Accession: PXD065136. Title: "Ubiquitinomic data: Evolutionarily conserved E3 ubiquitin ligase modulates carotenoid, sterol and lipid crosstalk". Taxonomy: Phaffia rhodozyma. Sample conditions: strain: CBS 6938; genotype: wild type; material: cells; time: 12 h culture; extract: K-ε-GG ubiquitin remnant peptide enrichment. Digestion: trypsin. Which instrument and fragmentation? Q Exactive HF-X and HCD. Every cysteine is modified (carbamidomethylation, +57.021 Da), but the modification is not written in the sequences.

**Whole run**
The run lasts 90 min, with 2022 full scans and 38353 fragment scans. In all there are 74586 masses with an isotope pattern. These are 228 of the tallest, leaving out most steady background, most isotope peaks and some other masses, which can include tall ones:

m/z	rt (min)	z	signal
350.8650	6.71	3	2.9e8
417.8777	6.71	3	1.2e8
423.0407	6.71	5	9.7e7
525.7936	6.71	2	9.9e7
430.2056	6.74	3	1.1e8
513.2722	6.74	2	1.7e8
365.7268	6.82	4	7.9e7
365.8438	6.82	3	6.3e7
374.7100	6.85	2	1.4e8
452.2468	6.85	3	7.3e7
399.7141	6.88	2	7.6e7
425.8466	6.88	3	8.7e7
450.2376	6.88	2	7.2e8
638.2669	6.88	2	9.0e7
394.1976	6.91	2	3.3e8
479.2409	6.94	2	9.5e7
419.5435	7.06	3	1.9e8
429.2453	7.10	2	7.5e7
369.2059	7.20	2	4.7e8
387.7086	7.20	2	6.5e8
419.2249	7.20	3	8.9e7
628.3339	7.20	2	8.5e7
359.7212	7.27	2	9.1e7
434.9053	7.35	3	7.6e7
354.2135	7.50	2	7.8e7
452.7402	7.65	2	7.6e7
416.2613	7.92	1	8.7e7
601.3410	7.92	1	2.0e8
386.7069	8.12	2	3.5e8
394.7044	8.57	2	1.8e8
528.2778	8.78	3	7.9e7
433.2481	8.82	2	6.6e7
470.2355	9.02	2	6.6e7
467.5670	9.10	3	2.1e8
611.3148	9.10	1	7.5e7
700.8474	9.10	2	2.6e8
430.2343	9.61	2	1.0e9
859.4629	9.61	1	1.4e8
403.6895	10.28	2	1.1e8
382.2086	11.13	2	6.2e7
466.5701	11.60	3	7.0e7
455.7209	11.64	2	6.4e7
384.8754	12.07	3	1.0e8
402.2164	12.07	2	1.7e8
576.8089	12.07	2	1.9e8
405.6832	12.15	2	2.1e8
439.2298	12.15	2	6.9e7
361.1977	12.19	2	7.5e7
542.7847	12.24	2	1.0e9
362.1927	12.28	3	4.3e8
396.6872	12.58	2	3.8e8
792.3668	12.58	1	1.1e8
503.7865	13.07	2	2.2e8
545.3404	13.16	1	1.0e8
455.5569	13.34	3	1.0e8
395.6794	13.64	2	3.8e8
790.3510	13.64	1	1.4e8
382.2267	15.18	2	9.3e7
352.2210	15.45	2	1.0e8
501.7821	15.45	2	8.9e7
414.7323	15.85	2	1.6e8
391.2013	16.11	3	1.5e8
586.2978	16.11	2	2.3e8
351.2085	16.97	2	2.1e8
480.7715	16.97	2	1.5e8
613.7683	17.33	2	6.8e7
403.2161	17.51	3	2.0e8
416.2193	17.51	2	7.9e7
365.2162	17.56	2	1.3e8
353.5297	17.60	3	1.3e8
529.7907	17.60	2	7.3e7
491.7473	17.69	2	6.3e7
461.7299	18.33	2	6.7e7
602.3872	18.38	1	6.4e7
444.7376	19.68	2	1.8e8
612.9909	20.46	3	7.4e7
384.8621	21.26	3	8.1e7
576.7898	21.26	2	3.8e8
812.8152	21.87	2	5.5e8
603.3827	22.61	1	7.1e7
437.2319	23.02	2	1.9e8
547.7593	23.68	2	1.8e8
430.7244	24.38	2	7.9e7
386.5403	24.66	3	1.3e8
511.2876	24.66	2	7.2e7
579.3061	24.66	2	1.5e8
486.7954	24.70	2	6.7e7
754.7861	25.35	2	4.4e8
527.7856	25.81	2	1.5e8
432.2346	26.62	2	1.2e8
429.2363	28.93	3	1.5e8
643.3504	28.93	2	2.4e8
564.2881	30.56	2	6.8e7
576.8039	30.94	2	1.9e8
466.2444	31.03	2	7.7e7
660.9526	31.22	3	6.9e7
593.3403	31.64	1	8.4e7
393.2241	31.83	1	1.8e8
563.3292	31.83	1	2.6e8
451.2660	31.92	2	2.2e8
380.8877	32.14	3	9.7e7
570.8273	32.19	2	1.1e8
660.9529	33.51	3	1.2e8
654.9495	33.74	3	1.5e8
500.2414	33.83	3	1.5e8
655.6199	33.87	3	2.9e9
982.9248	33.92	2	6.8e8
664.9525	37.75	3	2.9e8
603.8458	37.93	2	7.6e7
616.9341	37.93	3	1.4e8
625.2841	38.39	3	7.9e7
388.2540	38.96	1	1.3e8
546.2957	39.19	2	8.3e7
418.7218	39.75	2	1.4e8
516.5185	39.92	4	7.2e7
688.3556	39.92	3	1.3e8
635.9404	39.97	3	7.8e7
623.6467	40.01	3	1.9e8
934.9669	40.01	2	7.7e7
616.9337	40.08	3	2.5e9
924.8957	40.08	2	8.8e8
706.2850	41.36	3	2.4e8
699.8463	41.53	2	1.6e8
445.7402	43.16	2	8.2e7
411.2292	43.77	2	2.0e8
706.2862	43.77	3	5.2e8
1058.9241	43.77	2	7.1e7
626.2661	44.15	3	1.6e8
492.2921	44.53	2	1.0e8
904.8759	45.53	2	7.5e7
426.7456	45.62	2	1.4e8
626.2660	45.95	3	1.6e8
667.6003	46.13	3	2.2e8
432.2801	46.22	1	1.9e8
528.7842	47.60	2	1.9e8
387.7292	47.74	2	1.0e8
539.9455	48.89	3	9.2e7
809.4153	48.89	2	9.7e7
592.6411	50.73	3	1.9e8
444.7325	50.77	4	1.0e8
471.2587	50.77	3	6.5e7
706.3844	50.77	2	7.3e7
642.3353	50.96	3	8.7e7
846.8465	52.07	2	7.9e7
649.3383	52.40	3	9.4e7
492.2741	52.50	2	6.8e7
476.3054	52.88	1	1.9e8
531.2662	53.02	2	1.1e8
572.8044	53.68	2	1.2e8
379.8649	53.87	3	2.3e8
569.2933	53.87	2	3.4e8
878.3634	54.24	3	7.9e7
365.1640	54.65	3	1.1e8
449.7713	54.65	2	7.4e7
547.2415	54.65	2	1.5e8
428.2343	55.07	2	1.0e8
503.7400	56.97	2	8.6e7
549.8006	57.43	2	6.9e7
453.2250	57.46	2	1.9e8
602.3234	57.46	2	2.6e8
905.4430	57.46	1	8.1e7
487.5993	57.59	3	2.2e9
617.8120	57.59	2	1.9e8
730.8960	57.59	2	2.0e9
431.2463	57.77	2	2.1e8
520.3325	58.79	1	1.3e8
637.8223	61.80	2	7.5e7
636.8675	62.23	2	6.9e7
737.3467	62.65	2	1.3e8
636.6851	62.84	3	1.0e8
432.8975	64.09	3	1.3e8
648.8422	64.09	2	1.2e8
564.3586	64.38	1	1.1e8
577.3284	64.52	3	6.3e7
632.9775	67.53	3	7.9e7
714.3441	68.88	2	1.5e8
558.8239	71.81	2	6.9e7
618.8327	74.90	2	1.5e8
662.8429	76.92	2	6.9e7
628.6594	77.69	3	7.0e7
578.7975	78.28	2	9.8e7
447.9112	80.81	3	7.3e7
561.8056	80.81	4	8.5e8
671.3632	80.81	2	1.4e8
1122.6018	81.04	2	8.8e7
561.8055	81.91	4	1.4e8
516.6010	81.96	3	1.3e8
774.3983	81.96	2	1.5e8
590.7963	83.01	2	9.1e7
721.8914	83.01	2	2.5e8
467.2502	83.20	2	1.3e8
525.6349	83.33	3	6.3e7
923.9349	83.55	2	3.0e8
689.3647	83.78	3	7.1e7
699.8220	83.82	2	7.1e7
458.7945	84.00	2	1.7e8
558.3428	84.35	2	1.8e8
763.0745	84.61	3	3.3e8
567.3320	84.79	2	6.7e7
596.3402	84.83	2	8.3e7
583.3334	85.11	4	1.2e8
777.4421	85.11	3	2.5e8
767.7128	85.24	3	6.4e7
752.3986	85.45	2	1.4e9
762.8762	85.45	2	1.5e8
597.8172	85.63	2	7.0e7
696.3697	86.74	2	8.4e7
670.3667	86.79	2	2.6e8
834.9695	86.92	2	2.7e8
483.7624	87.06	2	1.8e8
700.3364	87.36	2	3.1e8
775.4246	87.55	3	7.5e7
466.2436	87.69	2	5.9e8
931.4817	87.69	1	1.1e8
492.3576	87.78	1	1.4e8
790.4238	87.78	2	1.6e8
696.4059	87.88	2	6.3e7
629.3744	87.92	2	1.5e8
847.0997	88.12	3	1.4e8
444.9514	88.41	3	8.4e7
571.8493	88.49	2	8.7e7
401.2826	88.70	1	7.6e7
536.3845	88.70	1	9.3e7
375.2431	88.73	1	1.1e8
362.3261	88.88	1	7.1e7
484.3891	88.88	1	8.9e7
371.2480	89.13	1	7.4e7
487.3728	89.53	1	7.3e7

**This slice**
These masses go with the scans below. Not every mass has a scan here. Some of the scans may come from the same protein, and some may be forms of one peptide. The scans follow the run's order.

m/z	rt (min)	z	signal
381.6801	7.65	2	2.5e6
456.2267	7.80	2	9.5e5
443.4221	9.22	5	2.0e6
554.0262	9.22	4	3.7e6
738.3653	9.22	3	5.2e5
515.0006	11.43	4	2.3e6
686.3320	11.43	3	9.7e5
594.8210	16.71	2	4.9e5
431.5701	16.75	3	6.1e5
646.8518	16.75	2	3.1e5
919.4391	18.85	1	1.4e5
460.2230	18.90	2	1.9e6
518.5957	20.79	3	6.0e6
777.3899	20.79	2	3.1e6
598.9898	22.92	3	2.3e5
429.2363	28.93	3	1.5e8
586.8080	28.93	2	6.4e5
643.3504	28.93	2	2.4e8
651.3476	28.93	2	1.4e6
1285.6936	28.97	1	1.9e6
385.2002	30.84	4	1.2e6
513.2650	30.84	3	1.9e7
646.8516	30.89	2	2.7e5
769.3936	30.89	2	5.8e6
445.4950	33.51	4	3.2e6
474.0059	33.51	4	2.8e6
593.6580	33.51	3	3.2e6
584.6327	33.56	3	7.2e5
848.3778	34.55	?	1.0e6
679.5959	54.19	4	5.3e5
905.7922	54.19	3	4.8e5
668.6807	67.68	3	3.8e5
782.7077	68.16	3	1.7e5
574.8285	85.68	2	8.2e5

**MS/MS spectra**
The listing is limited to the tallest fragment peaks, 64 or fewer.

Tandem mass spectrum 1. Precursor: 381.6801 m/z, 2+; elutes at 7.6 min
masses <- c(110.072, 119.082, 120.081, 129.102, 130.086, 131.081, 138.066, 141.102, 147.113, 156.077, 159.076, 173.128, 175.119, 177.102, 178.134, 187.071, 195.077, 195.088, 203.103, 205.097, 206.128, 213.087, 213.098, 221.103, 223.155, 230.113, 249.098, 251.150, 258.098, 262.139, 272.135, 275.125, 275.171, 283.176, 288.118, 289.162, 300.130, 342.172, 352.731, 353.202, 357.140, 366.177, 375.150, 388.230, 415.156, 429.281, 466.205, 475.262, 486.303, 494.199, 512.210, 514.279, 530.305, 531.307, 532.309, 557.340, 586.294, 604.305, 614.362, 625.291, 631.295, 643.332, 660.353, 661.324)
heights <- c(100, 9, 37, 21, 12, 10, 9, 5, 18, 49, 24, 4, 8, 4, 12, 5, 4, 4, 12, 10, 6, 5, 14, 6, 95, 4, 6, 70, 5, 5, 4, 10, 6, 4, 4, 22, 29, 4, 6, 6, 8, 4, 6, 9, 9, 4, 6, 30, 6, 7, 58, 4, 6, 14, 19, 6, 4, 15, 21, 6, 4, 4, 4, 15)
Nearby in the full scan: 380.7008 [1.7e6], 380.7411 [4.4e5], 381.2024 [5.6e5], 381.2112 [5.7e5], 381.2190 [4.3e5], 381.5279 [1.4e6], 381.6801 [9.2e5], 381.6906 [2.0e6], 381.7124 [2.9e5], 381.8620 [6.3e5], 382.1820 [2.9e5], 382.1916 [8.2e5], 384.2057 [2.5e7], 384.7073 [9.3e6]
Proposed sequence: HLPDSGH (0.99)
Assigned peaks: 110.072 immonium H | 138.066 y1-H2O | 156.077 y1 | 195.088 y2-H2O | 213.087 internal PD | 213.098 y2 | 223.155 a2 | 251.150 b2 | 300.130 y3 | 357.140 internal PDSG | 415.156 y4 | 494.199 y5-H2O | 512.210 y5 | 625.291 y6

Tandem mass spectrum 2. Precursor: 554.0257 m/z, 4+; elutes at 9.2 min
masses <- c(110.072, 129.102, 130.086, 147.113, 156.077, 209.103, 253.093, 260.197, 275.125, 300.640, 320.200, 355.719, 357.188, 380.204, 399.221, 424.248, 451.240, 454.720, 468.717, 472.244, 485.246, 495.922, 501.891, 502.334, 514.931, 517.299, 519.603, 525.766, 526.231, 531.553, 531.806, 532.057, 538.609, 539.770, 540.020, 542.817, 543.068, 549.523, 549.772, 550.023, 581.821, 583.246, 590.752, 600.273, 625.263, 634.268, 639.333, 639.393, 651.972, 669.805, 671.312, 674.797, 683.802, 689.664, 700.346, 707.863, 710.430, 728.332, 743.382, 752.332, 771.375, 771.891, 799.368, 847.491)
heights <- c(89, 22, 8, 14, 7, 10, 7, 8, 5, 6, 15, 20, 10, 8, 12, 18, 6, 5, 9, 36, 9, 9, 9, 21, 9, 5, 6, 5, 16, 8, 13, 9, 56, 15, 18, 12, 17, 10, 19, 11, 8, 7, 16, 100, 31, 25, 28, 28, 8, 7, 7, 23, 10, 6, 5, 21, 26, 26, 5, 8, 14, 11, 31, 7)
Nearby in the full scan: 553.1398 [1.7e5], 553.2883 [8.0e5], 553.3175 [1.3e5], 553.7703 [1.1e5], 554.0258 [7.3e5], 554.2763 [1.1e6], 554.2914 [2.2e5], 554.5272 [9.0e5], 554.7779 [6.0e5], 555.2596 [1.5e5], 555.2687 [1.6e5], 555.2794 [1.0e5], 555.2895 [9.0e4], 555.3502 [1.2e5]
Proposed sequence: RAEQDAGAHDESVHAHK[GG]LK (0.99)
Assigned peaks: 110.072 immonium H | 129.102 y1-H2O | 130.086 y1-NH3 | 147.113 y1 | 209.103 internal AH | 253.093 internal HD | 260.197 y2 | 300.640 b5^2 | 320.200 y4^2 | 355.719 y5^2 | 357.188 b3 | 380.204 internal HK[GG] | 424.248 y6^2 | 451.240 internal AHK[GG] | 468.717 b9^2 | 472.244 y11^3 | 485.246 b4 | 495.922 y12^3 | 501.891 b14^3 | 502.334 y3 | 514.931 y13^3 | 517.299 y8^2 | 526.231 b10^2 | 538.609 y14^3 | 549.523 p-H2O^4 | 549.772 p-NH3^4 | 550.023 p-NH3^4 iso1 | 581.821 y9^2 | 583.246 b5-NH3 | 590.752 b11^2 | 600.273 b5 | 625.263 b12-H2O^2 | 634.268 b12^2 | 639.333 y10^2 | 639.393 y4 | 651.972 b17^3 | 671.312 b6 | 674.797 b13-H2O^2 | 683.802 b13^2 | 689.664 b18^3 | 707.863 y11^2 | 710.430 y5 | 728.332 b7 | 743.382 y12^2 | 752.332 b14^2 | 771.375 a8 | 771.891 y13^2 | 799.368 b8 | 847.491 y6

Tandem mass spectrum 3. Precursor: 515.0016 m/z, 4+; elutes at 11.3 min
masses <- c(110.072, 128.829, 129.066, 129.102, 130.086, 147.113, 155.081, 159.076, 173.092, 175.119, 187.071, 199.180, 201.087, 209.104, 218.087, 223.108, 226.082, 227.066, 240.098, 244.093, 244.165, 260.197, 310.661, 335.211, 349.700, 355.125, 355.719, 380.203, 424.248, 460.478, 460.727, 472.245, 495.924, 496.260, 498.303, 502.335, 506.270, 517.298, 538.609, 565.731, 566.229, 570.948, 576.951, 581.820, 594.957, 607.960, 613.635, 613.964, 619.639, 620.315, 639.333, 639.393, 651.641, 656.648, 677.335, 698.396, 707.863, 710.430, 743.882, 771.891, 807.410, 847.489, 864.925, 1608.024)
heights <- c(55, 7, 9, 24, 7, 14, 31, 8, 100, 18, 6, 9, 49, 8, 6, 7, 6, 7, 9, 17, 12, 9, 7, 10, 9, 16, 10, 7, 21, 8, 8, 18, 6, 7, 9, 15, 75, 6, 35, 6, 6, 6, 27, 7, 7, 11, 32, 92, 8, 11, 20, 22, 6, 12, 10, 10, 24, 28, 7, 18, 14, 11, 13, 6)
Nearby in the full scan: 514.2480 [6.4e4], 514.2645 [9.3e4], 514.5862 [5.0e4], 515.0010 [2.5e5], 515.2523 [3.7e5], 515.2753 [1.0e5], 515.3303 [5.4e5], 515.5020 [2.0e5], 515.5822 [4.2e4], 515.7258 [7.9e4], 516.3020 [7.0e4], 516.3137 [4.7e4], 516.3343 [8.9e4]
Against scan 2, this peptide measures about 156.10 Da lighter. Recurring here: that scan's y8^2, y9^2, y10^2, y11^2, y11^3, y12^3, y13^2 and y14^3. Moved by the same mass: scan 2's b3 to 201.087 (b2 here).
Proposed sequence: AEQDAGAHDESVHAHK[GG]LK (0.99)
Assigned peaks: 110.072 immonium H | 129.066 internal AG | 129.102 y1-H2O | 130.086 y1-NH3 | 147.113 y1 | 159.076 internal DA-CO | 173.092 a2 | 187.071 internal DA | 201.087 b2 | 209.104 internal AH | 244.093 internal QD | 260.197 y2 | 355.719 y5^2 | 380.203 internal HK[GG] | 424.248 y6^2 | 472.245 y11^3 | 495.924 y12^3 | 496.260 y12^3 iso1 | 502.335 y3 | 517.298 y8^2 | 538.609 y14^3 | 576.951 y15^3 | 581.820 y9^2 | 619.639 y16^3 | 639.333 y10^2 | 639.393 y4 | 707.863 y11^2 | 710.430 y5 | 771.891 y13^2 | 807.410 y14^2 | 847.489 y6 | 864.925 y15^2

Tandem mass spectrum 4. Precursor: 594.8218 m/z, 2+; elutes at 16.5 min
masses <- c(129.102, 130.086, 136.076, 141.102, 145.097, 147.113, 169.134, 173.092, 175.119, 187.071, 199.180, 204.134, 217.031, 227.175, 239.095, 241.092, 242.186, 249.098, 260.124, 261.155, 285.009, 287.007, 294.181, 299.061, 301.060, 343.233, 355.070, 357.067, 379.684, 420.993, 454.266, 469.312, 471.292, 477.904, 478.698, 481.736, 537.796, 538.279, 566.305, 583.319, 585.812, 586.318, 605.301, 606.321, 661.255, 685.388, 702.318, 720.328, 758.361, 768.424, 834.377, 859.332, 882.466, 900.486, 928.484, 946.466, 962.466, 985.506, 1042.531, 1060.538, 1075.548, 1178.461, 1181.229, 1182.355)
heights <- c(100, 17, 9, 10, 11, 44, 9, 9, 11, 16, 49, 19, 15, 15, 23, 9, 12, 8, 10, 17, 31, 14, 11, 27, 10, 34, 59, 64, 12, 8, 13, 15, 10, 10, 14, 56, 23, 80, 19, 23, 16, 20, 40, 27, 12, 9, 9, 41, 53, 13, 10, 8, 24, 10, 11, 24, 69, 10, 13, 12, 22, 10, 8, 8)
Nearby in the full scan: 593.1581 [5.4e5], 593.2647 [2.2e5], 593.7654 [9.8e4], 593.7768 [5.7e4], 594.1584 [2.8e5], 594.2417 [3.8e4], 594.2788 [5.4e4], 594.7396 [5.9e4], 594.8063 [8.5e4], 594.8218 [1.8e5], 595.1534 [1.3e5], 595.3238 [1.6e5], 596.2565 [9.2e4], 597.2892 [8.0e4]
Proposed sequence: LKN[Deamidated]M[Oxidation]VDQPVK (0.80); something unlisted (0.20)
Assigned peaks: 129.102 y1-H2O | 130.086 y1-NH3 | 147.113 y1 | 242.186 b2 | 343.233 y3 | 454.266 y4-NH3 | 471.292 y4 | 538.279 y9^2 | 585.812 p-H2O^2 | 586.318 y5 | 685.388 y6 | 768.424 y7-CH4SO | 1042.531 b9 | 1075.548 y9

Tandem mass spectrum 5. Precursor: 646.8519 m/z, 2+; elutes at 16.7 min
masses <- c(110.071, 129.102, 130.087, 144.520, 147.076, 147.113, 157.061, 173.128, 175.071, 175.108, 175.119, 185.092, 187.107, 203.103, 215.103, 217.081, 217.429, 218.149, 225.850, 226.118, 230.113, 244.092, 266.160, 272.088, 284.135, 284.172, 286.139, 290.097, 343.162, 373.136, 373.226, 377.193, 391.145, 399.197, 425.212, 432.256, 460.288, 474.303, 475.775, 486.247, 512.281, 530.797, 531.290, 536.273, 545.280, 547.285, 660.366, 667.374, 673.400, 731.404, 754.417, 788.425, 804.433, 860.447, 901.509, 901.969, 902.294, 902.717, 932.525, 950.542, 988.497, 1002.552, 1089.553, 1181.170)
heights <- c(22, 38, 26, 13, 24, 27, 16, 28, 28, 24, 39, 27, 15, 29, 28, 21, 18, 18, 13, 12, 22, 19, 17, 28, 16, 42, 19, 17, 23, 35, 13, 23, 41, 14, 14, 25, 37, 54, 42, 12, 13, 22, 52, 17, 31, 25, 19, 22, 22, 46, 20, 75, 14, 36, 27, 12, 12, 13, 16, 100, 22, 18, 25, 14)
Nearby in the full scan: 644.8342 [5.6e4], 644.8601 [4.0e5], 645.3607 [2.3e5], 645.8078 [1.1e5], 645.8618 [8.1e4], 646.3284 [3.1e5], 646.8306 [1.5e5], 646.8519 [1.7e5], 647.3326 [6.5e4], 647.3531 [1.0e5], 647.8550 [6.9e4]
Proposed sequence: VDQPVK[GG]IDHK (0.99)
Assigned peaks: 110.071 immonium H | 129.102 y1-H2O | 130.087 y1-NH3 | 147.113 y1 | 187.107 a2 | 215.103 b2 | 266.160 y2-H2O | 284.172 y2 | 343.162 b3 | 399.197 y3 | 475.775 y7^2 | 512.281 y4 | 530.797 y8-H2O^2 | 531.290 y8-NH3^2 | 667.374 internal PVK[GG]ID | 754.417 y5 | 804.433 internal PVK[GG]IDH | 932.525 y7-H2O | 950.542 y7

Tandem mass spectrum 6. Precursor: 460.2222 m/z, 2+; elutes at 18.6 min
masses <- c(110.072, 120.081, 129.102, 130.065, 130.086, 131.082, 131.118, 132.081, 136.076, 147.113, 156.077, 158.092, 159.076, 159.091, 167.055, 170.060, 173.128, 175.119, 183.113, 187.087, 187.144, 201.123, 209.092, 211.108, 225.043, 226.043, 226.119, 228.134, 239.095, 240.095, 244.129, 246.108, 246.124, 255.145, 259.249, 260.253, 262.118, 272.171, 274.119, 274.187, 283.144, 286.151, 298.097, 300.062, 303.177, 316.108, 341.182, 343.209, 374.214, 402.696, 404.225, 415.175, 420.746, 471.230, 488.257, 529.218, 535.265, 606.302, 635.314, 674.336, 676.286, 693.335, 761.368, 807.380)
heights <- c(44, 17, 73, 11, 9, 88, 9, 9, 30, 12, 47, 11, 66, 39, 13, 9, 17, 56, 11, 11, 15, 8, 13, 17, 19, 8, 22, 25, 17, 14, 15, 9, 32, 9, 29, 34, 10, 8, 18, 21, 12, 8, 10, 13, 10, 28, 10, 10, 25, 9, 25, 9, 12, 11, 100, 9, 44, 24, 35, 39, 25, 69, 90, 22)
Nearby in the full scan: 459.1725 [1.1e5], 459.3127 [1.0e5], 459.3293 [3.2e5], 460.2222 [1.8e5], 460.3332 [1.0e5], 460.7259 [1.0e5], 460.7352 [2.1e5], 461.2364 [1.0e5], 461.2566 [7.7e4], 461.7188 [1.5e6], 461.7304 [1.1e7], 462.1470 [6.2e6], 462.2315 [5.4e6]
Proposed sequence: SASWNAQR (0.99)
Assigned peaks: 131.082 a2 | 158.092 y1-NH3 | 159.076 b2 | 159.091 immonium W | 175.119 y1 | 246.108 b3 | 286.151 y2-NH3 | 303.177 y2 | 374.214 y3 | 471.230 y4-NH3 | 488.257 y4 | 674.336 y5 | 761.368 y6
Likely also present: LNSAMSAAR/2 at m/z 460.74, with 228.134 b2 | 404.225 y4 | 535.265 y5 | 606.302 y6 | 693.335 y7 | 807.380 y8

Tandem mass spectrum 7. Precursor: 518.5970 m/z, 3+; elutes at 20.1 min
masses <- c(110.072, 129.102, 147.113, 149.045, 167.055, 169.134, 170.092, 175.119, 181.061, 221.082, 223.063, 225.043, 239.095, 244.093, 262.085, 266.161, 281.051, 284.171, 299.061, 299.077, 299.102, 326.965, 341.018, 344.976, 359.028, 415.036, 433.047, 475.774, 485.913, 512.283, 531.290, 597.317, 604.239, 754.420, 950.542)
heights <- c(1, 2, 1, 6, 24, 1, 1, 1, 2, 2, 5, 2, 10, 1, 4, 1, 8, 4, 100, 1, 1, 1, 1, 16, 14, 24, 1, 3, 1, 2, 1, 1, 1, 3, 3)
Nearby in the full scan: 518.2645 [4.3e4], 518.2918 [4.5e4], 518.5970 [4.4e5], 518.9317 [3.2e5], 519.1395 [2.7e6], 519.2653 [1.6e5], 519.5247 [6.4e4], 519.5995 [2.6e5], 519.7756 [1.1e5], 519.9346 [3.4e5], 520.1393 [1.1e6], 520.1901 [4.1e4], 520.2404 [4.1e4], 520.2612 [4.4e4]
Relative to scan 5, the neutral mass is about 261.08 Da heavier. Shared peaks include that scan's y1, y2, y4, y5, y7 and y7^2. Moved by the same mass: scan 5's b3 to 604.239 (b5 here).
Proposed sequence: NM[Oxidation]VDQPVK[GG]IDHK (0.90)
Assigned peaks: 110.072 immonium H | 129.102 y1-H2O | 147.113 y1 | 262.085 b2 | 266.161 y2-H2O | 284.171 y2 | 475.774 y7^2 | 512.283 y4 | 531.290 y8-NH3^2 | 597.317 y9^2 | 604.239 b5 | 754.420 y5 | 950.542 y7

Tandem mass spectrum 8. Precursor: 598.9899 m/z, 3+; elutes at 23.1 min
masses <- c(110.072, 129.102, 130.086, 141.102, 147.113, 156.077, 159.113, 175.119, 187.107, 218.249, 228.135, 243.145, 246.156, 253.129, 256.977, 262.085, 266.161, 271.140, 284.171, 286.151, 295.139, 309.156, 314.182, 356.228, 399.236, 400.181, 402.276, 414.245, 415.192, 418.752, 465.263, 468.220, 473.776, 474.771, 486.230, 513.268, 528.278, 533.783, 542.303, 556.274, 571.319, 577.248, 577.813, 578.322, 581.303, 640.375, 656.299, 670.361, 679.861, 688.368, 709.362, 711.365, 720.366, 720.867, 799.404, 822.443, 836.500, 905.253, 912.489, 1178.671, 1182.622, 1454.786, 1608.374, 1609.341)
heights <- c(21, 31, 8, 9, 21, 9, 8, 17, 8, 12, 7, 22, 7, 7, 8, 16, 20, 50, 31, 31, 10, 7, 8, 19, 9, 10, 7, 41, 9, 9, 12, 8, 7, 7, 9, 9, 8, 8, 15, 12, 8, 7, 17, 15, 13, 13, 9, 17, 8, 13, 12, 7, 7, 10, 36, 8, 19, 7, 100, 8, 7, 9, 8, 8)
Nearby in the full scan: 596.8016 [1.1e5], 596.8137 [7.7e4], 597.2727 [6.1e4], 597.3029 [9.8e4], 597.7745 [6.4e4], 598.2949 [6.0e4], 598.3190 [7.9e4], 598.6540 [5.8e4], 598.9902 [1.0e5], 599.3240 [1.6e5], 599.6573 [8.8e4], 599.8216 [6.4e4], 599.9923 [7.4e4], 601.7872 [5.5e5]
Proposed sequence: LK[GG]NM[Oxidation]VDQPVKIDHK (0.90)
Assigned peaks: 110.072 immonium H | 129.102 y1-H2O | 130.086 y1-NH3 | 147.113 y1 | 266.161 y2-H2O | 284.171 y2 | 309.156 b4^2 | 356.228 b2 | 418.752 y7^2 | 473.776 y8-H2O^2 | 640.375 y5 | 688.368 y12-CH4SO^2 | 711.365 y12-H2O^2 | 720.366 y12^2 | 720.867 y12^2 iso1 | 836.500 y7

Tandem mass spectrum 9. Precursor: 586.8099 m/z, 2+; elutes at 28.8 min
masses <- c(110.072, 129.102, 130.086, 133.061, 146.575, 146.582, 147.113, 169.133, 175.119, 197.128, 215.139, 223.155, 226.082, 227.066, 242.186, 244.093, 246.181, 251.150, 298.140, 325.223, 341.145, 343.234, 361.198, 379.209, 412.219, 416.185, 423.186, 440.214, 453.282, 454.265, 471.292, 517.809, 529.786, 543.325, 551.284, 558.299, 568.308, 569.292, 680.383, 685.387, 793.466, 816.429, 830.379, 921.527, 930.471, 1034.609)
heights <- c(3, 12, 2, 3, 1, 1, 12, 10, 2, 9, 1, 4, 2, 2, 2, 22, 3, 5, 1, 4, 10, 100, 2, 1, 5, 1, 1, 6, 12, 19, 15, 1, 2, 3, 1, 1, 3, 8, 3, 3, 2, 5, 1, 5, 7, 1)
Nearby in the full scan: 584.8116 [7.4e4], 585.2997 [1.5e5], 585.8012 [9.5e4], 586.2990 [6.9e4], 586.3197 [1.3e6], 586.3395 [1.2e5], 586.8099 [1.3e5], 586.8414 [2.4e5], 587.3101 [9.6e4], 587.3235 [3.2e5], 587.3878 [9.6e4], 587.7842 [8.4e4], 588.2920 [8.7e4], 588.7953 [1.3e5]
Proposed sequence: K[GG]NMVDQPVK (0.99)
Assigned peaks: 129.102 y1-H2O | 130.086 y1-NH3 | 147.113 y1 | 169.133 internal PV-CO | 197.128 internal PV | 244.093 internal DQ | 246.181 y2 | 325.223 y3-H2O | 341.145 internal DQP | 343.234 y3 | 440.214 internal VDQP | 453.282 y4-H2O | 454.265 y4-NH3 | 471.292 y4 | 568.308 y5-H2O | 569.292 b4-H2O | 685.387 y6 | 816.429 y7 | 830.379 b6 | 930.471 y8

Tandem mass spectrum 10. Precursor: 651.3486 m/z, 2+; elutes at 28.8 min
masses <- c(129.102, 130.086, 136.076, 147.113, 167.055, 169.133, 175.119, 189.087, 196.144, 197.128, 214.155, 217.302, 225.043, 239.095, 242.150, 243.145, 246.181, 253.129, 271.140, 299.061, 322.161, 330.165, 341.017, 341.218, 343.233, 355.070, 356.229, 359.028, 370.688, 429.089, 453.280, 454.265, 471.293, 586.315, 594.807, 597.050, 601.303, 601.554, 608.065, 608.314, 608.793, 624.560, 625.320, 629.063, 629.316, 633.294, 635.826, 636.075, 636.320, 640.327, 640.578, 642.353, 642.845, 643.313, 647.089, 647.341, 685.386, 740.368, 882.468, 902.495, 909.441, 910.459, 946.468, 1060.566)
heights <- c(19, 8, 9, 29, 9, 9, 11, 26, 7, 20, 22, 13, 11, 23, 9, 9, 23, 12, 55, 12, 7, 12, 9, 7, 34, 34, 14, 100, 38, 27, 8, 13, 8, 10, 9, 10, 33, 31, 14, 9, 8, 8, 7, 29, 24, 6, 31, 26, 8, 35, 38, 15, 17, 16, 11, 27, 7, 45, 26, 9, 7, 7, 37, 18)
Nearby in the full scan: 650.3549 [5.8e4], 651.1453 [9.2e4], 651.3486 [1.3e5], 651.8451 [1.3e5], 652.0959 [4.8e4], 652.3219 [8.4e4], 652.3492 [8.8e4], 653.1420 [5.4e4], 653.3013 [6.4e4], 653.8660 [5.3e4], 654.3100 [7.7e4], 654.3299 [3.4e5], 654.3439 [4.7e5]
Against scan 8, the neutral mass is about 493.27 Da lighter. Shared peaks include that scan's b2 and y1. Moved by the same mass: that scan's y7 to 343.233 (y3 here).
Proposed sequence: LK[GG]NM[Oxidation]VDQPVK (0.99)
Assigned peaks: 129.102 y1-H2O | 130.086 y1-NH3 | 147.113 y1 | 246.181 y2 | 343.233 y3 | 356.229 b2 | 453.280 y4-H2O | 454.265 y4-NH3 | 471.293 y4 | 586.315 y5 | 594.807 y9^2 | 685.386 y6 | 882.468 y8-CH4SO | 946.468 y8

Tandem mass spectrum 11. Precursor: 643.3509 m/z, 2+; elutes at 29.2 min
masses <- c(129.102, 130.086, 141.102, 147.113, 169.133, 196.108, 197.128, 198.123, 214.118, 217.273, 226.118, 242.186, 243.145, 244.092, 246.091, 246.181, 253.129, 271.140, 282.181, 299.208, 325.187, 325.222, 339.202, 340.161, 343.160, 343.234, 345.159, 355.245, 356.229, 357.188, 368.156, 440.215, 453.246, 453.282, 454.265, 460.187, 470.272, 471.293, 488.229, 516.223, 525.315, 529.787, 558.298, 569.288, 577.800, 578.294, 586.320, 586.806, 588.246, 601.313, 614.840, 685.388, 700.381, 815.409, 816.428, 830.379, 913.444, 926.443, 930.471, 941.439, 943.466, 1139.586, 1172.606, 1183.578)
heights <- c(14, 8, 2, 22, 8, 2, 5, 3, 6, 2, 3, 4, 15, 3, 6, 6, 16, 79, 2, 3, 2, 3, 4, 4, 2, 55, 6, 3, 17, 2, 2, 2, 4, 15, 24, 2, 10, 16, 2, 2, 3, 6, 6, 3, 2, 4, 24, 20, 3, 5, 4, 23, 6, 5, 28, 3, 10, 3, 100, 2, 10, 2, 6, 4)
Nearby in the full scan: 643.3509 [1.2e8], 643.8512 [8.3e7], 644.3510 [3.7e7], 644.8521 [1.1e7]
Relative to scan 10, this peptide measures about 16.00 Da lighter. Recurring here: scan 10's b2, y1, y2, y3, y4, y5 and y6. Moved by the same mass, divided by the ion's charge: scan 10's y8 to 930.471, y9^2 to 586.806.
Proposed sequence: LK[GG]NMVDQPVK (0.99)
Assigned peaks: 129.102 y1-H2O | 130.086 y1-NH3 | 147.113 y1 | 169.133 internal PV-CO | 197.128 internal PV | 198.123 internal QP-CO | 226.118 internal QP | 244.092 internal DQ | 246.091 internal NM | 246.181 y2 | 325.187 internal QPV | 325.222 y3-H2O | 339.202 b2-NH3 | 343.160 internal VDQ | 343.234 y3 | 345.159 internal NMV | 356.229 b2 | 357.188 internal K[GG]N | 440.215 internal VDQP | 453.246 b3-NH3 | 453.282 y4-H2O | 454.265 y4-NH3 | 460.187 internal NMVD | 470.272 b3 | 471.293 y4 | 488.229 internal K[GG]NM | 569.288 y5-NH3 | 577.800 y9-H2O^2 | 578.294 y9-NH3^2 | 586.320 y5 | 586.806 y9^2 | 601.313 b4 | 685.388 y6 | 700.381 b5 | 815.409 b6 | 816.428 y7 | 913.444 y8-NH3 | 926.443 b7-NH3 | 930.471 y8 | 943.466 b7 | 1139.586 b9 | 1172.606 y9

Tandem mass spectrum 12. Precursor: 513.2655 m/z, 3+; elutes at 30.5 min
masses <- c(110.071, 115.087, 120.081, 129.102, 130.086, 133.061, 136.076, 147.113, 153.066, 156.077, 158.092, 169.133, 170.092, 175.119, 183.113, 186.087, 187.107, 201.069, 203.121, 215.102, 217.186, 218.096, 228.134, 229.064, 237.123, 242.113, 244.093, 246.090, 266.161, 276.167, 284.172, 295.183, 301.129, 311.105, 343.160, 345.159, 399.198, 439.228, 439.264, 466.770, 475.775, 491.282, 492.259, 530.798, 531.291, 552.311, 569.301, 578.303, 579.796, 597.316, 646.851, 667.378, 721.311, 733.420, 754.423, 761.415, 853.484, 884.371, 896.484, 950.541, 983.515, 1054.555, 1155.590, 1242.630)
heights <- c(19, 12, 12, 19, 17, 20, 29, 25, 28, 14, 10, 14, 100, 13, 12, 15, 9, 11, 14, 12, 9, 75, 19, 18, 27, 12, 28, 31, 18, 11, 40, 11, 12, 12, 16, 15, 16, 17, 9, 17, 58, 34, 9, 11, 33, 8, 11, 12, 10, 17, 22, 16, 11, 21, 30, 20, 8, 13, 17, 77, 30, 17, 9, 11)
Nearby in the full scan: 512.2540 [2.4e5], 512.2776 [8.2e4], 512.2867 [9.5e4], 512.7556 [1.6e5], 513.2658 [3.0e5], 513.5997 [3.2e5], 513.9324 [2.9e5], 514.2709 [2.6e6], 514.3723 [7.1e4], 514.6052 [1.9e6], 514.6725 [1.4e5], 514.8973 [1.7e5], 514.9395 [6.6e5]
Relative to scan 7, this peptide measures about 15.99 Da lighter. Shared peaks include scan 7's y1, y2, y5, y7, y7^2 and y9^2. Shifted by that mass: scan 7's b2 to 246.090.
Proposed sequence: NMVDQPVK[GG]IDHK (0.99)
Assigned peaks: 110.071 immonium H | 129.102 y1-H2O | 130.086 y1-NH3 | 147.113 y1 | 187.107 internal VD-CO | 215.102 internal VD | 218.096 a2 | 229.064 b2-NH3 | 244.093 internal DQ | 246.090 b2 | 266.161 y2-H2O | 284.172 y2 | 343.160 internal VDQ | 345.159 b3 | 399.198 y3 | 439.264 internal PVK[GG] | 466.770 y7-H2O^2 | 475.775 y7^2 | 530.798 y8-H2O^2 | 531.291 y8-NH3^2 | 597.316 y9^2 | 646.851 y10^2 | 667.378 internal PVK[GG]ID | 754.423 y5 | 853.484 y6 | 950.541 y7

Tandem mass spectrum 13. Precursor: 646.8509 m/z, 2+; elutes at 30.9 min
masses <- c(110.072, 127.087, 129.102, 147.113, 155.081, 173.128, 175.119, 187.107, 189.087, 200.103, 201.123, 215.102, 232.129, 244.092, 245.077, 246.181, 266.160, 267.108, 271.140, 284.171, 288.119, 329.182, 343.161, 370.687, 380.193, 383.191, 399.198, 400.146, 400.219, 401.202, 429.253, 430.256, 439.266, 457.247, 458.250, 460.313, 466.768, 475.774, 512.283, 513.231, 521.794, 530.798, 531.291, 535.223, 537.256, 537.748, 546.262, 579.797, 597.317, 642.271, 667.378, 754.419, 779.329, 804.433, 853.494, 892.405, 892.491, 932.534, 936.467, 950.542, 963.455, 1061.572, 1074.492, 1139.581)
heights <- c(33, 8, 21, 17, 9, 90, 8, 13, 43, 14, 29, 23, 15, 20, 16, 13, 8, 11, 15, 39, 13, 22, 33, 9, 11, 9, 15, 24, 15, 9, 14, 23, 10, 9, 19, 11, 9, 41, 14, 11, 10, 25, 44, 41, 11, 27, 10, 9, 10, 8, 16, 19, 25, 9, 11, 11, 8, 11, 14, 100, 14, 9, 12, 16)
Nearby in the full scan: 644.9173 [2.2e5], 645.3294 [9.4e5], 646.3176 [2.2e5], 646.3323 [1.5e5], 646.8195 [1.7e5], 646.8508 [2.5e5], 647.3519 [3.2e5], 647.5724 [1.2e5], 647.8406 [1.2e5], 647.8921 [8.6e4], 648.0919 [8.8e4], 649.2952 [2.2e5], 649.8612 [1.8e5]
Same precursor as scan 5, but 14 min later. The peaks in common include that scan's b3, y1, y2, y3, y4, y5, y7 and y7^2.
Proposed sequence: VDQPVK[GG]IDHK (0.99)
Assigned peaks: 110.072 immonium H | 129.102 y1-H2O | 147.113 y1 | 187.107 a2 | 215.102 b2 | 266.160 y2-H2O | 284.171 y2 | 343.161 b3 | 399.198 y3 | 439.266 internal PVK[GG] | 466.768 y7-H2O^2 | 475.774 y7^2 | 512.283 y4 | 530.798 y8-H2O^2 | 531.291 y8-NH3^2 | 597.317 y9^2 | 667.378 internal PVK[GG]ID | 754.419 y5 | 804.433 internal PVK[GG]IDH | 853.494 y6 | 932.534 y7-H2O | 950.542 y7 | 1061.572 y8-NH3

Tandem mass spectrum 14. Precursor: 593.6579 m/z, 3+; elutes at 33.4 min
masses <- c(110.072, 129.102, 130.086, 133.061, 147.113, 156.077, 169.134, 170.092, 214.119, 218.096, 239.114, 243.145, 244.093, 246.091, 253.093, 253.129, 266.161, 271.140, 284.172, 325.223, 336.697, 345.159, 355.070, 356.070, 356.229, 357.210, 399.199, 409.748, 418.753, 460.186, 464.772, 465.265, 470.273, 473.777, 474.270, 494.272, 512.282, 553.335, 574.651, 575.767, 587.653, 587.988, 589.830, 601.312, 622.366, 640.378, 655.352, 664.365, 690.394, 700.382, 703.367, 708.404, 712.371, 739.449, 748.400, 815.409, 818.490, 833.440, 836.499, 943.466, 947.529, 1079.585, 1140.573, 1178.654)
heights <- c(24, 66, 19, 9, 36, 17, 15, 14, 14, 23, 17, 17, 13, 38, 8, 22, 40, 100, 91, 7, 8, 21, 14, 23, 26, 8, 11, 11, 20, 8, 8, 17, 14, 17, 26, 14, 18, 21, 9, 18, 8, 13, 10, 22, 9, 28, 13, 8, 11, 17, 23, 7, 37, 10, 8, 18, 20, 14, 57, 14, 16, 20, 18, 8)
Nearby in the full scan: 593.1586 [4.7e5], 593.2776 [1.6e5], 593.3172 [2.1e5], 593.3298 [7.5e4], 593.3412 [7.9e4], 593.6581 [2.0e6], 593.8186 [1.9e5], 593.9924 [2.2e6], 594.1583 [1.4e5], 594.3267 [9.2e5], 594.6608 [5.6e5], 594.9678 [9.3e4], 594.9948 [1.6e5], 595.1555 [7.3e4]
Compared with scan 8, the neutral mass is about 16.00 Da lighter. Recurring here: scan 8's b2, y1, y2, y5, y7 and y7^2. Shifted by that mass, divided by the ion's charge: that scan's y12^2 to 712.371.
Proposed sequence: LK[GG]NMVDQPVKIDHK (0.99)
Assigned peaks: 110.072 immonium H | 129.102 y1-H2O | 130.086 y1-NH3 | 147.113 y1 | 218.096 internal NM-CO | 244.093 internal DQ | 246.091 internal NM | 253.093 internal DH | 266.161 y2-H2O | 284.172 y2 | 325.223 internal PVK | 345.159 internal NMV | 356.229 b2 | 399.199 y3 | 409.748 y7-H2O^2 | 418.753 y7^2 | 460.186 internal NMVD | 470.273 b3 | 473.777 y8-H2O^2 | 474.270 y8-NH3^2 | 494.272 y4-H2O | 512.282 y4 | 553.335 internal PVKID | 587.653 p-H2O^3 | 587.988 p-NH3^3 | 589.830 y10^2 | 601.312 b4 | 622.366 y5-H2O | 640.378 y5 | 655.352 y11^2 | 690.394 internal PVKIDH | 700.382 b5 | 703.367 y12-H2O^2 | 712.371 y12^2 | 739.449 y6 | 748.400 b12^2 | 815.409 b6 | 818.490 y7-H2O | 833.440 y13^2 | 836.499 y7 | 943.466 b7 | 947.529 y8-NH3 | 1079.585 y9 | 1178.654 y10

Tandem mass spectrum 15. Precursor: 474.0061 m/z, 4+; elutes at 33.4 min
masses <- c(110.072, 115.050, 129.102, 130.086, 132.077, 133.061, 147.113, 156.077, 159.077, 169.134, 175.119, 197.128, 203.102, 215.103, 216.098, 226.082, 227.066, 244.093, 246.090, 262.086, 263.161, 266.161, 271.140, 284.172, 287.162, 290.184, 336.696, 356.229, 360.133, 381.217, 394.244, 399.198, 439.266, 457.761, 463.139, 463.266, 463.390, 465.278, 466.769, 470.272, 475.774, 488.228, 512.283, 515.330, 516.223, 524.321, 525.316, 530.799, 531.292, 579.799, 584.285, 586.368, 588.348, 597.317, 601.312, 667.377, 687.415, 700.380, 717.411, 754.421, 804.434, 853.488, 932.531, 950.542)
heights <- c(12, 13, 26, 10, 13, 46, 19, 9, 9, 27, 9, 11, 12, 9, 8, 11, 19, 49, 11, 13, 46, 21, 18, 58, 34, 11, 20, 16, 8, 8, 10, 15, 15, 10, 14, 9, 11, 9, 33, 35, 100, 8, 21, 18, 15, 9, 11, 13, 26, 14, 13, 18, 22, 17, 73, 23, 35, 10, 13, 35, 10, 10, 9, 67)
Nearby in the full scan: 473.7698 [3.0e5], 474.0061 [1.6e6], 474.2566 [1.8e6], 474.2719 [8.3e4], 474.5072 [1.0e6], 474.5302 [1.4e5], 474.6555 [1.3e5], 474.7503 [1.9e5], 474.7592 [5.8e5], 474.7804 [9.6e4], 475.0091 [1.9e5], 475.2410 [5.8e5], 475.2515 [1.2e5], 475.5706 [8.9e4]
Relative to scan 14, this peptide measures about 114.04 Da heavier. Recurring here: scan 14's b2, b3, b4, b5, y1, y2, y3 and y4. Shifted by that mass, divided by the ion's charge: that scan's y5 to 754.421, y6 to 853.488, y7 to 950.542, y7^2 to 475.774.
Proposed sequence: LK[GG]NMVDQPVK[GG]IDHK (0.80); something unlisted (0.20)
Assigned peaks: 110.072 immonium H | 129.102 y1-H2O | 130.086 y1-NH3 | 147.113 y1 | 169.134 internal PV-CO | 197.128 internal PV | 215.103 internal VD | 216.098 internal DQ-CO | 244.093 internal DQ | 246.090 internal NM | 266.161 y2-H2O | 284.172 y2 | 356.229 b2 | 399.198 y3 | 439.266 internal PVK[GG] | 466.769 y7-H2O^2 | 470.272 b3 | 475.774 y7^2 | 488.228 internal K[GG]NM | 512.283 y4 | 530.799 y8-H2O^2 | 531.292 y8-NH3^2 | 584.285 b4-NH3 | 597.317 y9^2 | 601.312 b4 | 667.377 internal PVK[GG]ID | 700.380 b5 | 754.421 y5 | 804.434 internal PVK[GG]IDH | 853.488 y6 | 932.531 y7-H2O | 950.542 y7

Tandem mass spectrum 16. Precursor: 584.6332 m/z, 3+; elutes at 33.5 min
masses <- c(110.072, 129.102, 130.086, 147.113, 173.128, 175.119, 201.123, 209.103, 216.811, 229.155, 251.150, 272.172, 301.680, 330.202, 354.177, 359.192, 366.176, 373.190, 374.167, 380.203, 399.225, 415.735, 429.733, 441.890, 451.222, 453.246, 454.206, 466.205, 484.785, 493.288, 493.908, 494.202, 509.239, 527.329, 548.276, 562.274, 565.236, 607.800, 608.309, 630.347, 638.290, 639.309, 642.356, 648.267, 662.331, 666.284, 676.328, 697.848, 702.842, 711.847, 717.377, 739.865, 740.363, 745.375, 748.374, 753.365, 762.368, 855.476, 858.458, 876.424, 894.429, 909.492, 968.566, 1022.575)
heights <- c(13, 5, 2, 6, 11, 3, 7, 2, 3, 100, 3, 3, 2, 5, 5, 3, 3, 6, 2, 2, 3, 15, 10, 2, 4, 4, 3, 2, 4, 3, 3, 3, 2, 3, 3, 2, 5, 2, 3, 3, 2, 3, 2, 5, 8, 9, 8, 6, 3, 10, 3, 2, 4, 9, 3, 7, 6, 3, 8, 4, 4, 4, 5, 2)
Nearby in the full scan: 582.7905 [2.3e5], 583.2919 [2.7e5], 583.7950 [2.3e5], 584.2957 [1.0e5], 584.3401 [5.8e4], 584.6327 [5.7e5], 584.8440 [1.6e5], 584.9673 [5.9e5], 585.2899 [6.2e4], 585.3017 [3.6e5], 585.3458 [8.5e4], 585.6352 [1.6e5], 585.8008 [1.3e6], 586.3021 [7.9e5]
Proposed sequence: IDHK[GG]HLPDSGHATPL (0.99)
Assigned peaks: 110.072 immonium H | 201.123 a2 | 209.103 internal HA | 229.155 y2 | 251.150 internal HL | 330.202 y3 | 366.176 b3 | 373.190 b5^2 | 380.203 internal HK[GG] | 429.733 b6^2 | 493.288 internal K[GG]HL | 494.202 internal PDSGH | 565.236 internal PDSGHA | 607.800 b10^2 | 608.309 b4 | 630.347 internal HK[GG]HL | 676.328 b11^2 | 702.842 b12-H2O^2 | 711.847 b12^2 | 717.377 a5 | 745.375 b5 | 753.365 b13-H2O^2 | 762.368 b13^2 | 858.458 b6 | 876.424 y9-H2O | 894.429 y9

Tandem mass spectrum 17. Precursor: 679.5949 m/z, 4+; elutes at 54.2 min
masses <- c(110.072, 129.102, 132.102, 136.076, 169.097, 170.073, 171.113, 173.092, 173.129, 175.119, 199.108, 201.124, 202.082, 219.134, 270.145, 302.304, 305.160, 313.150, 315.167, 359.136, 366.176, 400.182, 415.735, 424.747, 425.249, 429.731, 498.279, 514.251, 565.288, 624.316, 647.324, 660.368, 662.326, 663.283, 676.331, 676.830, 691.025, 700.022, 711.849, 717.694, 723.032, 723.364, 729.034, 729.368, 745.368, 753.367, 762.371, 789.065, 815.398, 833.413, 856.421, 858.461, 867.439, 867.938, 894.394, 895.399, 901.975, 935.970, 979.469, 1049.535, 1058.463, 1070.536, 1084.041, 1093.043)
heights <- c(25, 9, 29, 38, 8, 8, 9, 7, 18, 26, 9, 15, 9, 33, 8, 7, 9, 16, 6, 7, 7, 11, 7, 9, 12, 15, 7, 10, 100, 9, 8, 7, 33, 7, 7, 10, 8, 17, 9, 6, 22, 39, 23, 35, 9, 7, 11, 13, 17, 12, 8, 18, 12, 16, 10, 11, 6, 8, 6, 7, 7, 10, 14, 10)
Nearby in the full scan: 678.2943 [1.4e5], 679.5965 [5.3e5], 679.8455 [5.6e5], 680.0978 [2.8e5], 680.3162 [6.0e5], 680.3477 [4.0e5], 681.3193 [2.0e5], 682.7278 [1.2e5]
Against scan 16, the neutral mass is about 963.47 Da heavier. Recurring here: scan 16's b3, b5, b6, b6^2, b11^2, b12^2 and b13^2.
Proposed sequence: IDHK[GG]HLPDSGHATPLHNLSPTNSI (0.99)
Assigned peaks: 110.072 immonium H | 132.102 y1 | 201.124 a2 | 219.134 y2 | 270.145 internal ATP | 313.150 internal PTN | 315.167 y3-H2O | 366.176 b3 | 400.182 internal SPTN | 429.731 b6^2 | 514.251 y5-NH3 | 624.316 b16^3 | 662.326 b17^3 | 676.331 b11^2 | 676.830 b11^2 iso1 | 700.022 b18^3 | 711.849 b12^2 | 729.034 b19^3 | 729.368 b19^3 iso1 | 745.368 b5 | 753.367 b13-H2O^2 | 762.371 b13^2 | 858.461 b6 | 867.439 b15^2 | 867.938 b15^2 iso1 | 935.970 b16^2 | 1049.535 b18^2 | 1070.536 b8 | 1084.041 b19-H2O^2 | 1093.043 b19^2

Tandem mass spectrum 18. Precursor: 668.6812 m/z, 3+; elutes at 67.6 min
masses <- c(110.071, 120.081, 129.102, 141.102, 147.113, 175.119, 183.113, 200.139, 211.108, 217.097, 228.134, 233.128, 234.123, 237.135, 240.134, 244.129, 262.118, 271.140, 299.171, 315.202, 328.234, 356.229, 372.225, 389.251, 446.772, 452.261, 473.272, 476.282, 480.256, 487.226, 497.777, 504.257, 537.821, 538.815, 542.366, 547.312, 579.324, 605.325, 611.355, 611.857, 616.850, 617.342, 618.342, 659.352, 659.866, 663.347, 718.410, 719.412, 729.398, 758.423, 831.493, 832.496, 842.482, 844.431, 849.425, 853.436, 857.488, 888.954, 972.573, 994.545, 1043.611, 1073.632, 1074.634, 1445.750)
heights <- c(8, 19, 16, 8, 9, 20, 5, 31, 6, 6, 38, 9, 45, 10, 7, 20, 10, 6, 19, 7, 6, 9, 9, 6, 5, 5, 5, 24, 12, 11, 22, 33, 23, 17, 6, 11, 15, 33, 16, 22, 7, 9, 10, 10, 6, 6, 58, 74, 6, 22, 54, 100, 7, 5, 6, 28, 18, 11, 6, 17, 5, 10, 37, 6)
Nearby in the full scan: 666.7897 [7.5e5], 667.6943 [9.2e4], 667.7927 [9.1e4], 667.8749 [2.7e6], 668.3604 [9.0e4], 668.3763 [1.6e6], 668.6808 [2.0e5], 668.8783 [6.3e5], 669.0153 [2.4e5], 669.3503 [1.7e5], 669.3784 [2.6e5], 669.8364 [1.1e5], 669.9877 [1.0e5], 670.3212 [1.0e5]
Proposed sequence: NLAPYGSEEATLSEGPLKK (0.90)
Assigned peaks: 129.102 y1-H2O | 147.113 y1 | 200.139 a2 | 211.108 b2-NH3 | 228.134 b2 | 299.171 b3 | 542.366 y5 | 844.431 y16-H2O^2 | 853.436 y16^2 | 888.954 y17^2 | 972.573 y9 | 1043.611 y10 | 1445.750 y14

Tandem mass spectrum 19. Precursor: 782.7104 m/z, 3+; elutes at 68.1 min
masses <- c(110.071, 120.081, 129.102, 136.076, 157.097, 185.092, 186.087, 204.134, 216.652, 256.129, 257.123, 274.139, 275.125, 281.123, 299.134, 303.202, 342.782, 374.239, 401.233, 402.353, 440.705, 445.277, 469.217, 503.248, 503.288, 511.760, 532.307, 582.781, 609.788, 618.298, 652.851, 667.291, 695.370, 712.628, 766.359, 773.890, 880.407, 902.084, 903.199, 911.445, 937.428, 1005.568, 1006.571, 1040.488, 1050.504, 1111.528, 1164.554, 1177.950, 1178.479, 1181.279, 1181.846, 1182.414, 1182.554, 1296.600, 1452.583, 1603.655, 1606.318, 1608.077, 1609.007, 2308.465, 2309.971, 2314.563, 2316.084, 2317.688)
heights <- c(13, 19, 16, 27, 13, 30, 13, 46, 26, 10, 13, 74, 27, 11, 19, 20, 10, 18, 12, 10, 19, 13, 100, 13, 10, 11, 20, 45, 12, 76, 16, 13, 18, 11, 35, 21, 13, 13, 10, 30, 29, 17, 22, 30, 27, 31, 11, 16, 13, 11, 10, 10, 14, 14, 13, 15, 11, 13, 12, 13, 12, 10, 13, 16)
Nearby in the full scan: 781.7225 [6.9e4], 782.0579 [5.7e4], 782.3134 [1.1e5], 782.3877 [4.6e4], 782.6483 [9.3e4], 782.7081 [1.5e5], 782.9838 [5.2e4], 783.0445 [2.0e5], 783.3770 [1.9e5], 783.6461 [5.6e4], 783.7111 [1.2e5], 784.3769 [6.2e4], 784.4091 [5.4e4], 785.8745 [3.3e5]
Proposed sequence: HHQTYVNGLNAAEESYSAAVGK (0.99)
Assigned peaks: 110.071 immonium H | 129.102 y1-H2O | 136.076 immonium Y | 157.097 internal VG | 186.087 internal NA | 204.134 y2 | 257.123 internal NAA | 275.125 b2 | 303.202 y3 | 374.239 y4 | 440.705 b7^2 | 445.277 y5 | 469.217 b8^2 | 532.307 y6 | 582.781 b10^2 | 609.788 b11-NH3^2 | 618.298 b11^2 | 667.291 b5 | 695.370 y7 | 766.359 b6 | 880.407 b7 | 911.445 y9 | 937.428 b8 | 1040.488 y10 | 1050.504 b9 | 1111.528 y11 | 1164.554 b10 | 1182.554 y12 | 1296.600 y13

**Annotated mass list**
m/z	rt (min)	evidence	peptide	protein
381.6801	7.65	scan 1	HLPDSGH	Hexose transport-related protein (A0A0F7SE42)
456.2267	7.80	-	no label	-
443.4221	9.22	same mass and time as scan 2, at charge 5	RAEQDAGAHDESVHAHK[GG]LK	Hexose transport-related protein (A0A0F7SE42)
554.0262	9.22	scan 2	RAEQDAGAHDESVHAHK[GG]LK	Hexose transport-related protein (A0A0F7SE42)
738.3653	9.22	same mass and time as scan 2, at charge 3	RAEQDAGAHDESVHAHK[GG]LK	Hexose transport-related protein (A0A0F7SE42)
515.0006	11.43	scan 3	AEQDAGAHDESVHAHK[GG]LK	Hexose transport-related protein (A0A0F7SE42)
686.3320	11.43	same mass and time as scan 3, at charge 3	AEQDAGAHDESVHAHK[GG]LK	Hexose transport-related protein (A0A0F7SE42)
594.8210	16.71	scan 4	LKN[Deamidated]M[Oxidation]VDQPVK (uncertain)	Hexose transport-related protein (A0A0F7SE42), if the peptide is right
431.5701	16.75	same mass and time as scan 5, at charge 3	VDQPVK[GG]IDHK	Hexose transport-related protein (A0A0F7SE42)
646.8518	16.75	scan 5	VDQPVK[GG]IDHK	Hexose transport-related protein (A0A0F7SE42)
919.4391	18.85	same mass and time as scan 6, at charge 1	SASWNAQR	Hexose transport-related protein (A0A0F7SE42)
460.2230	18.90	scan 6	SASWNAQR	Hexose transport-related protein (A0A0F7SE42)
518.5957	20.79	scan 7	NM[Oxidation]VDQPVK[GG]IDHK	Hexose transport-related protein (A0A0F7SE42)
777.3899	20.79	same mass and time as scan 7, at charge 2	NM[Oxidation]VDQPVK[GG]IDHK	Hexose transport-related protein (A0A0F7SE42)
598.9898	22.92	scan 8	LK[GG]NM[Oxidation]VDQPVKIDHK	Hexose transport-related protein (A0A0F7SE42)
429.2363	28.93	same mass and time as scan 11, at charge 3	LK[GG]NMVDQPVK	Hexose transport-related protein (A0A0F7SE42)
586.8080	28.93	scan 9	K[GG]NMVDQPVK	Hexose transport-related protein (A0A0F7SE42)
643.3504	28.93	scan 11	LK[GG]NMVDQPVK	Hexose transport-related protein (A0A0F7SE42)
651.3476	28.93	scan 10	LK[GG]NM[Oxidation]VDQPVK	Hexose transport-related protein (A0A0F7SE42)
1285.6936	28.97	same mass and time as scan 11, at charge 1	LK[GG]NMVDQPVK	Hexose transport-related protein (A0A0F7SE42)
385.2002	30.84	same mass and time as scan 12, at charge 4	NMVDQPVK[GG]IDHK	Hexose transport-related protein (A0A0F7SE42)
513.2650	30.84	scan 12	NMVDQPVK[GG]IDHK	Hexose transport-related protein (A0A0F7SE42)
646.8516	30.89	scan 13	VDQPVK[GG]IDHK	Hexose transport-related protein (A0A0F7SE42)
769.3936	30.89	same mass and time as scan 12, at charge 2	NMVDQPVK[GG]IDHK	Hexose transport-related protein (A0A0F7SE42)
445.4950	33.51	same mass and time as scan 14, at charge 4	LK[GG]NMVDQPVKIDHK	Hexose transport-related protein (A0A0F7SE42)
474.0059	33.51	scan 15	LK[GG]NMVDQPVK[GG]IDHK (uncertain)	Hexose transport-related protein (A0A0F7SE42), if the peptide is right
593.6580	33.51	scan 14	LK[GG]NMVDQPVKIDHK	Hexose transport-related protein (A0A0F7SE42)
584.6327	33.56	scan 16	IDHK[GG]HLPDSGHATPL	Hexose transport-related protein (A0A0F7SE42)
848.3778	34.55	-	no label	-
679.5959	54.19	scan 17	IDHK[GG]HLPDSGHATPLHNLSPTNSI	Hexose transport-related protein (A0A0F7SE42)
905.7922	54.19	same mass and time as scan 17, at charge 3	IDHK[GG]HLPDSGHATPLHNLSPTNSI	Hexose transport-related protein (A0A0F7SE42)
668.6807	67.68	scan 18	NLAPYGSEEATLSEGPLKK	MnSOD
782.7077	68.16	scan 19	HHQTYVNGLNAAEESYSAAVGK	MnSOD
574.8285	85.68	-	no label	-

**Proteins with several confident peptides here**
- Scans 1, 2, 3, 5, 6, 7, 8, 9, 10, 11, 12, 13, 14, 16 and 17: 11 peptides of Hexose transport-related protein (A0A0F7SE42, Phaffia rhodozyma). These scans cover residues 474-532 of its 532 residues. Scans 4 and 15 may belong here too.
- Scans 18 and 19: 2 peptides of Superoxide dismutase (MnSOD, A0A0D5MDI4, Phaffia rhodozyma). These scans cover residues 55-76 and 105-123 of its 224 residues.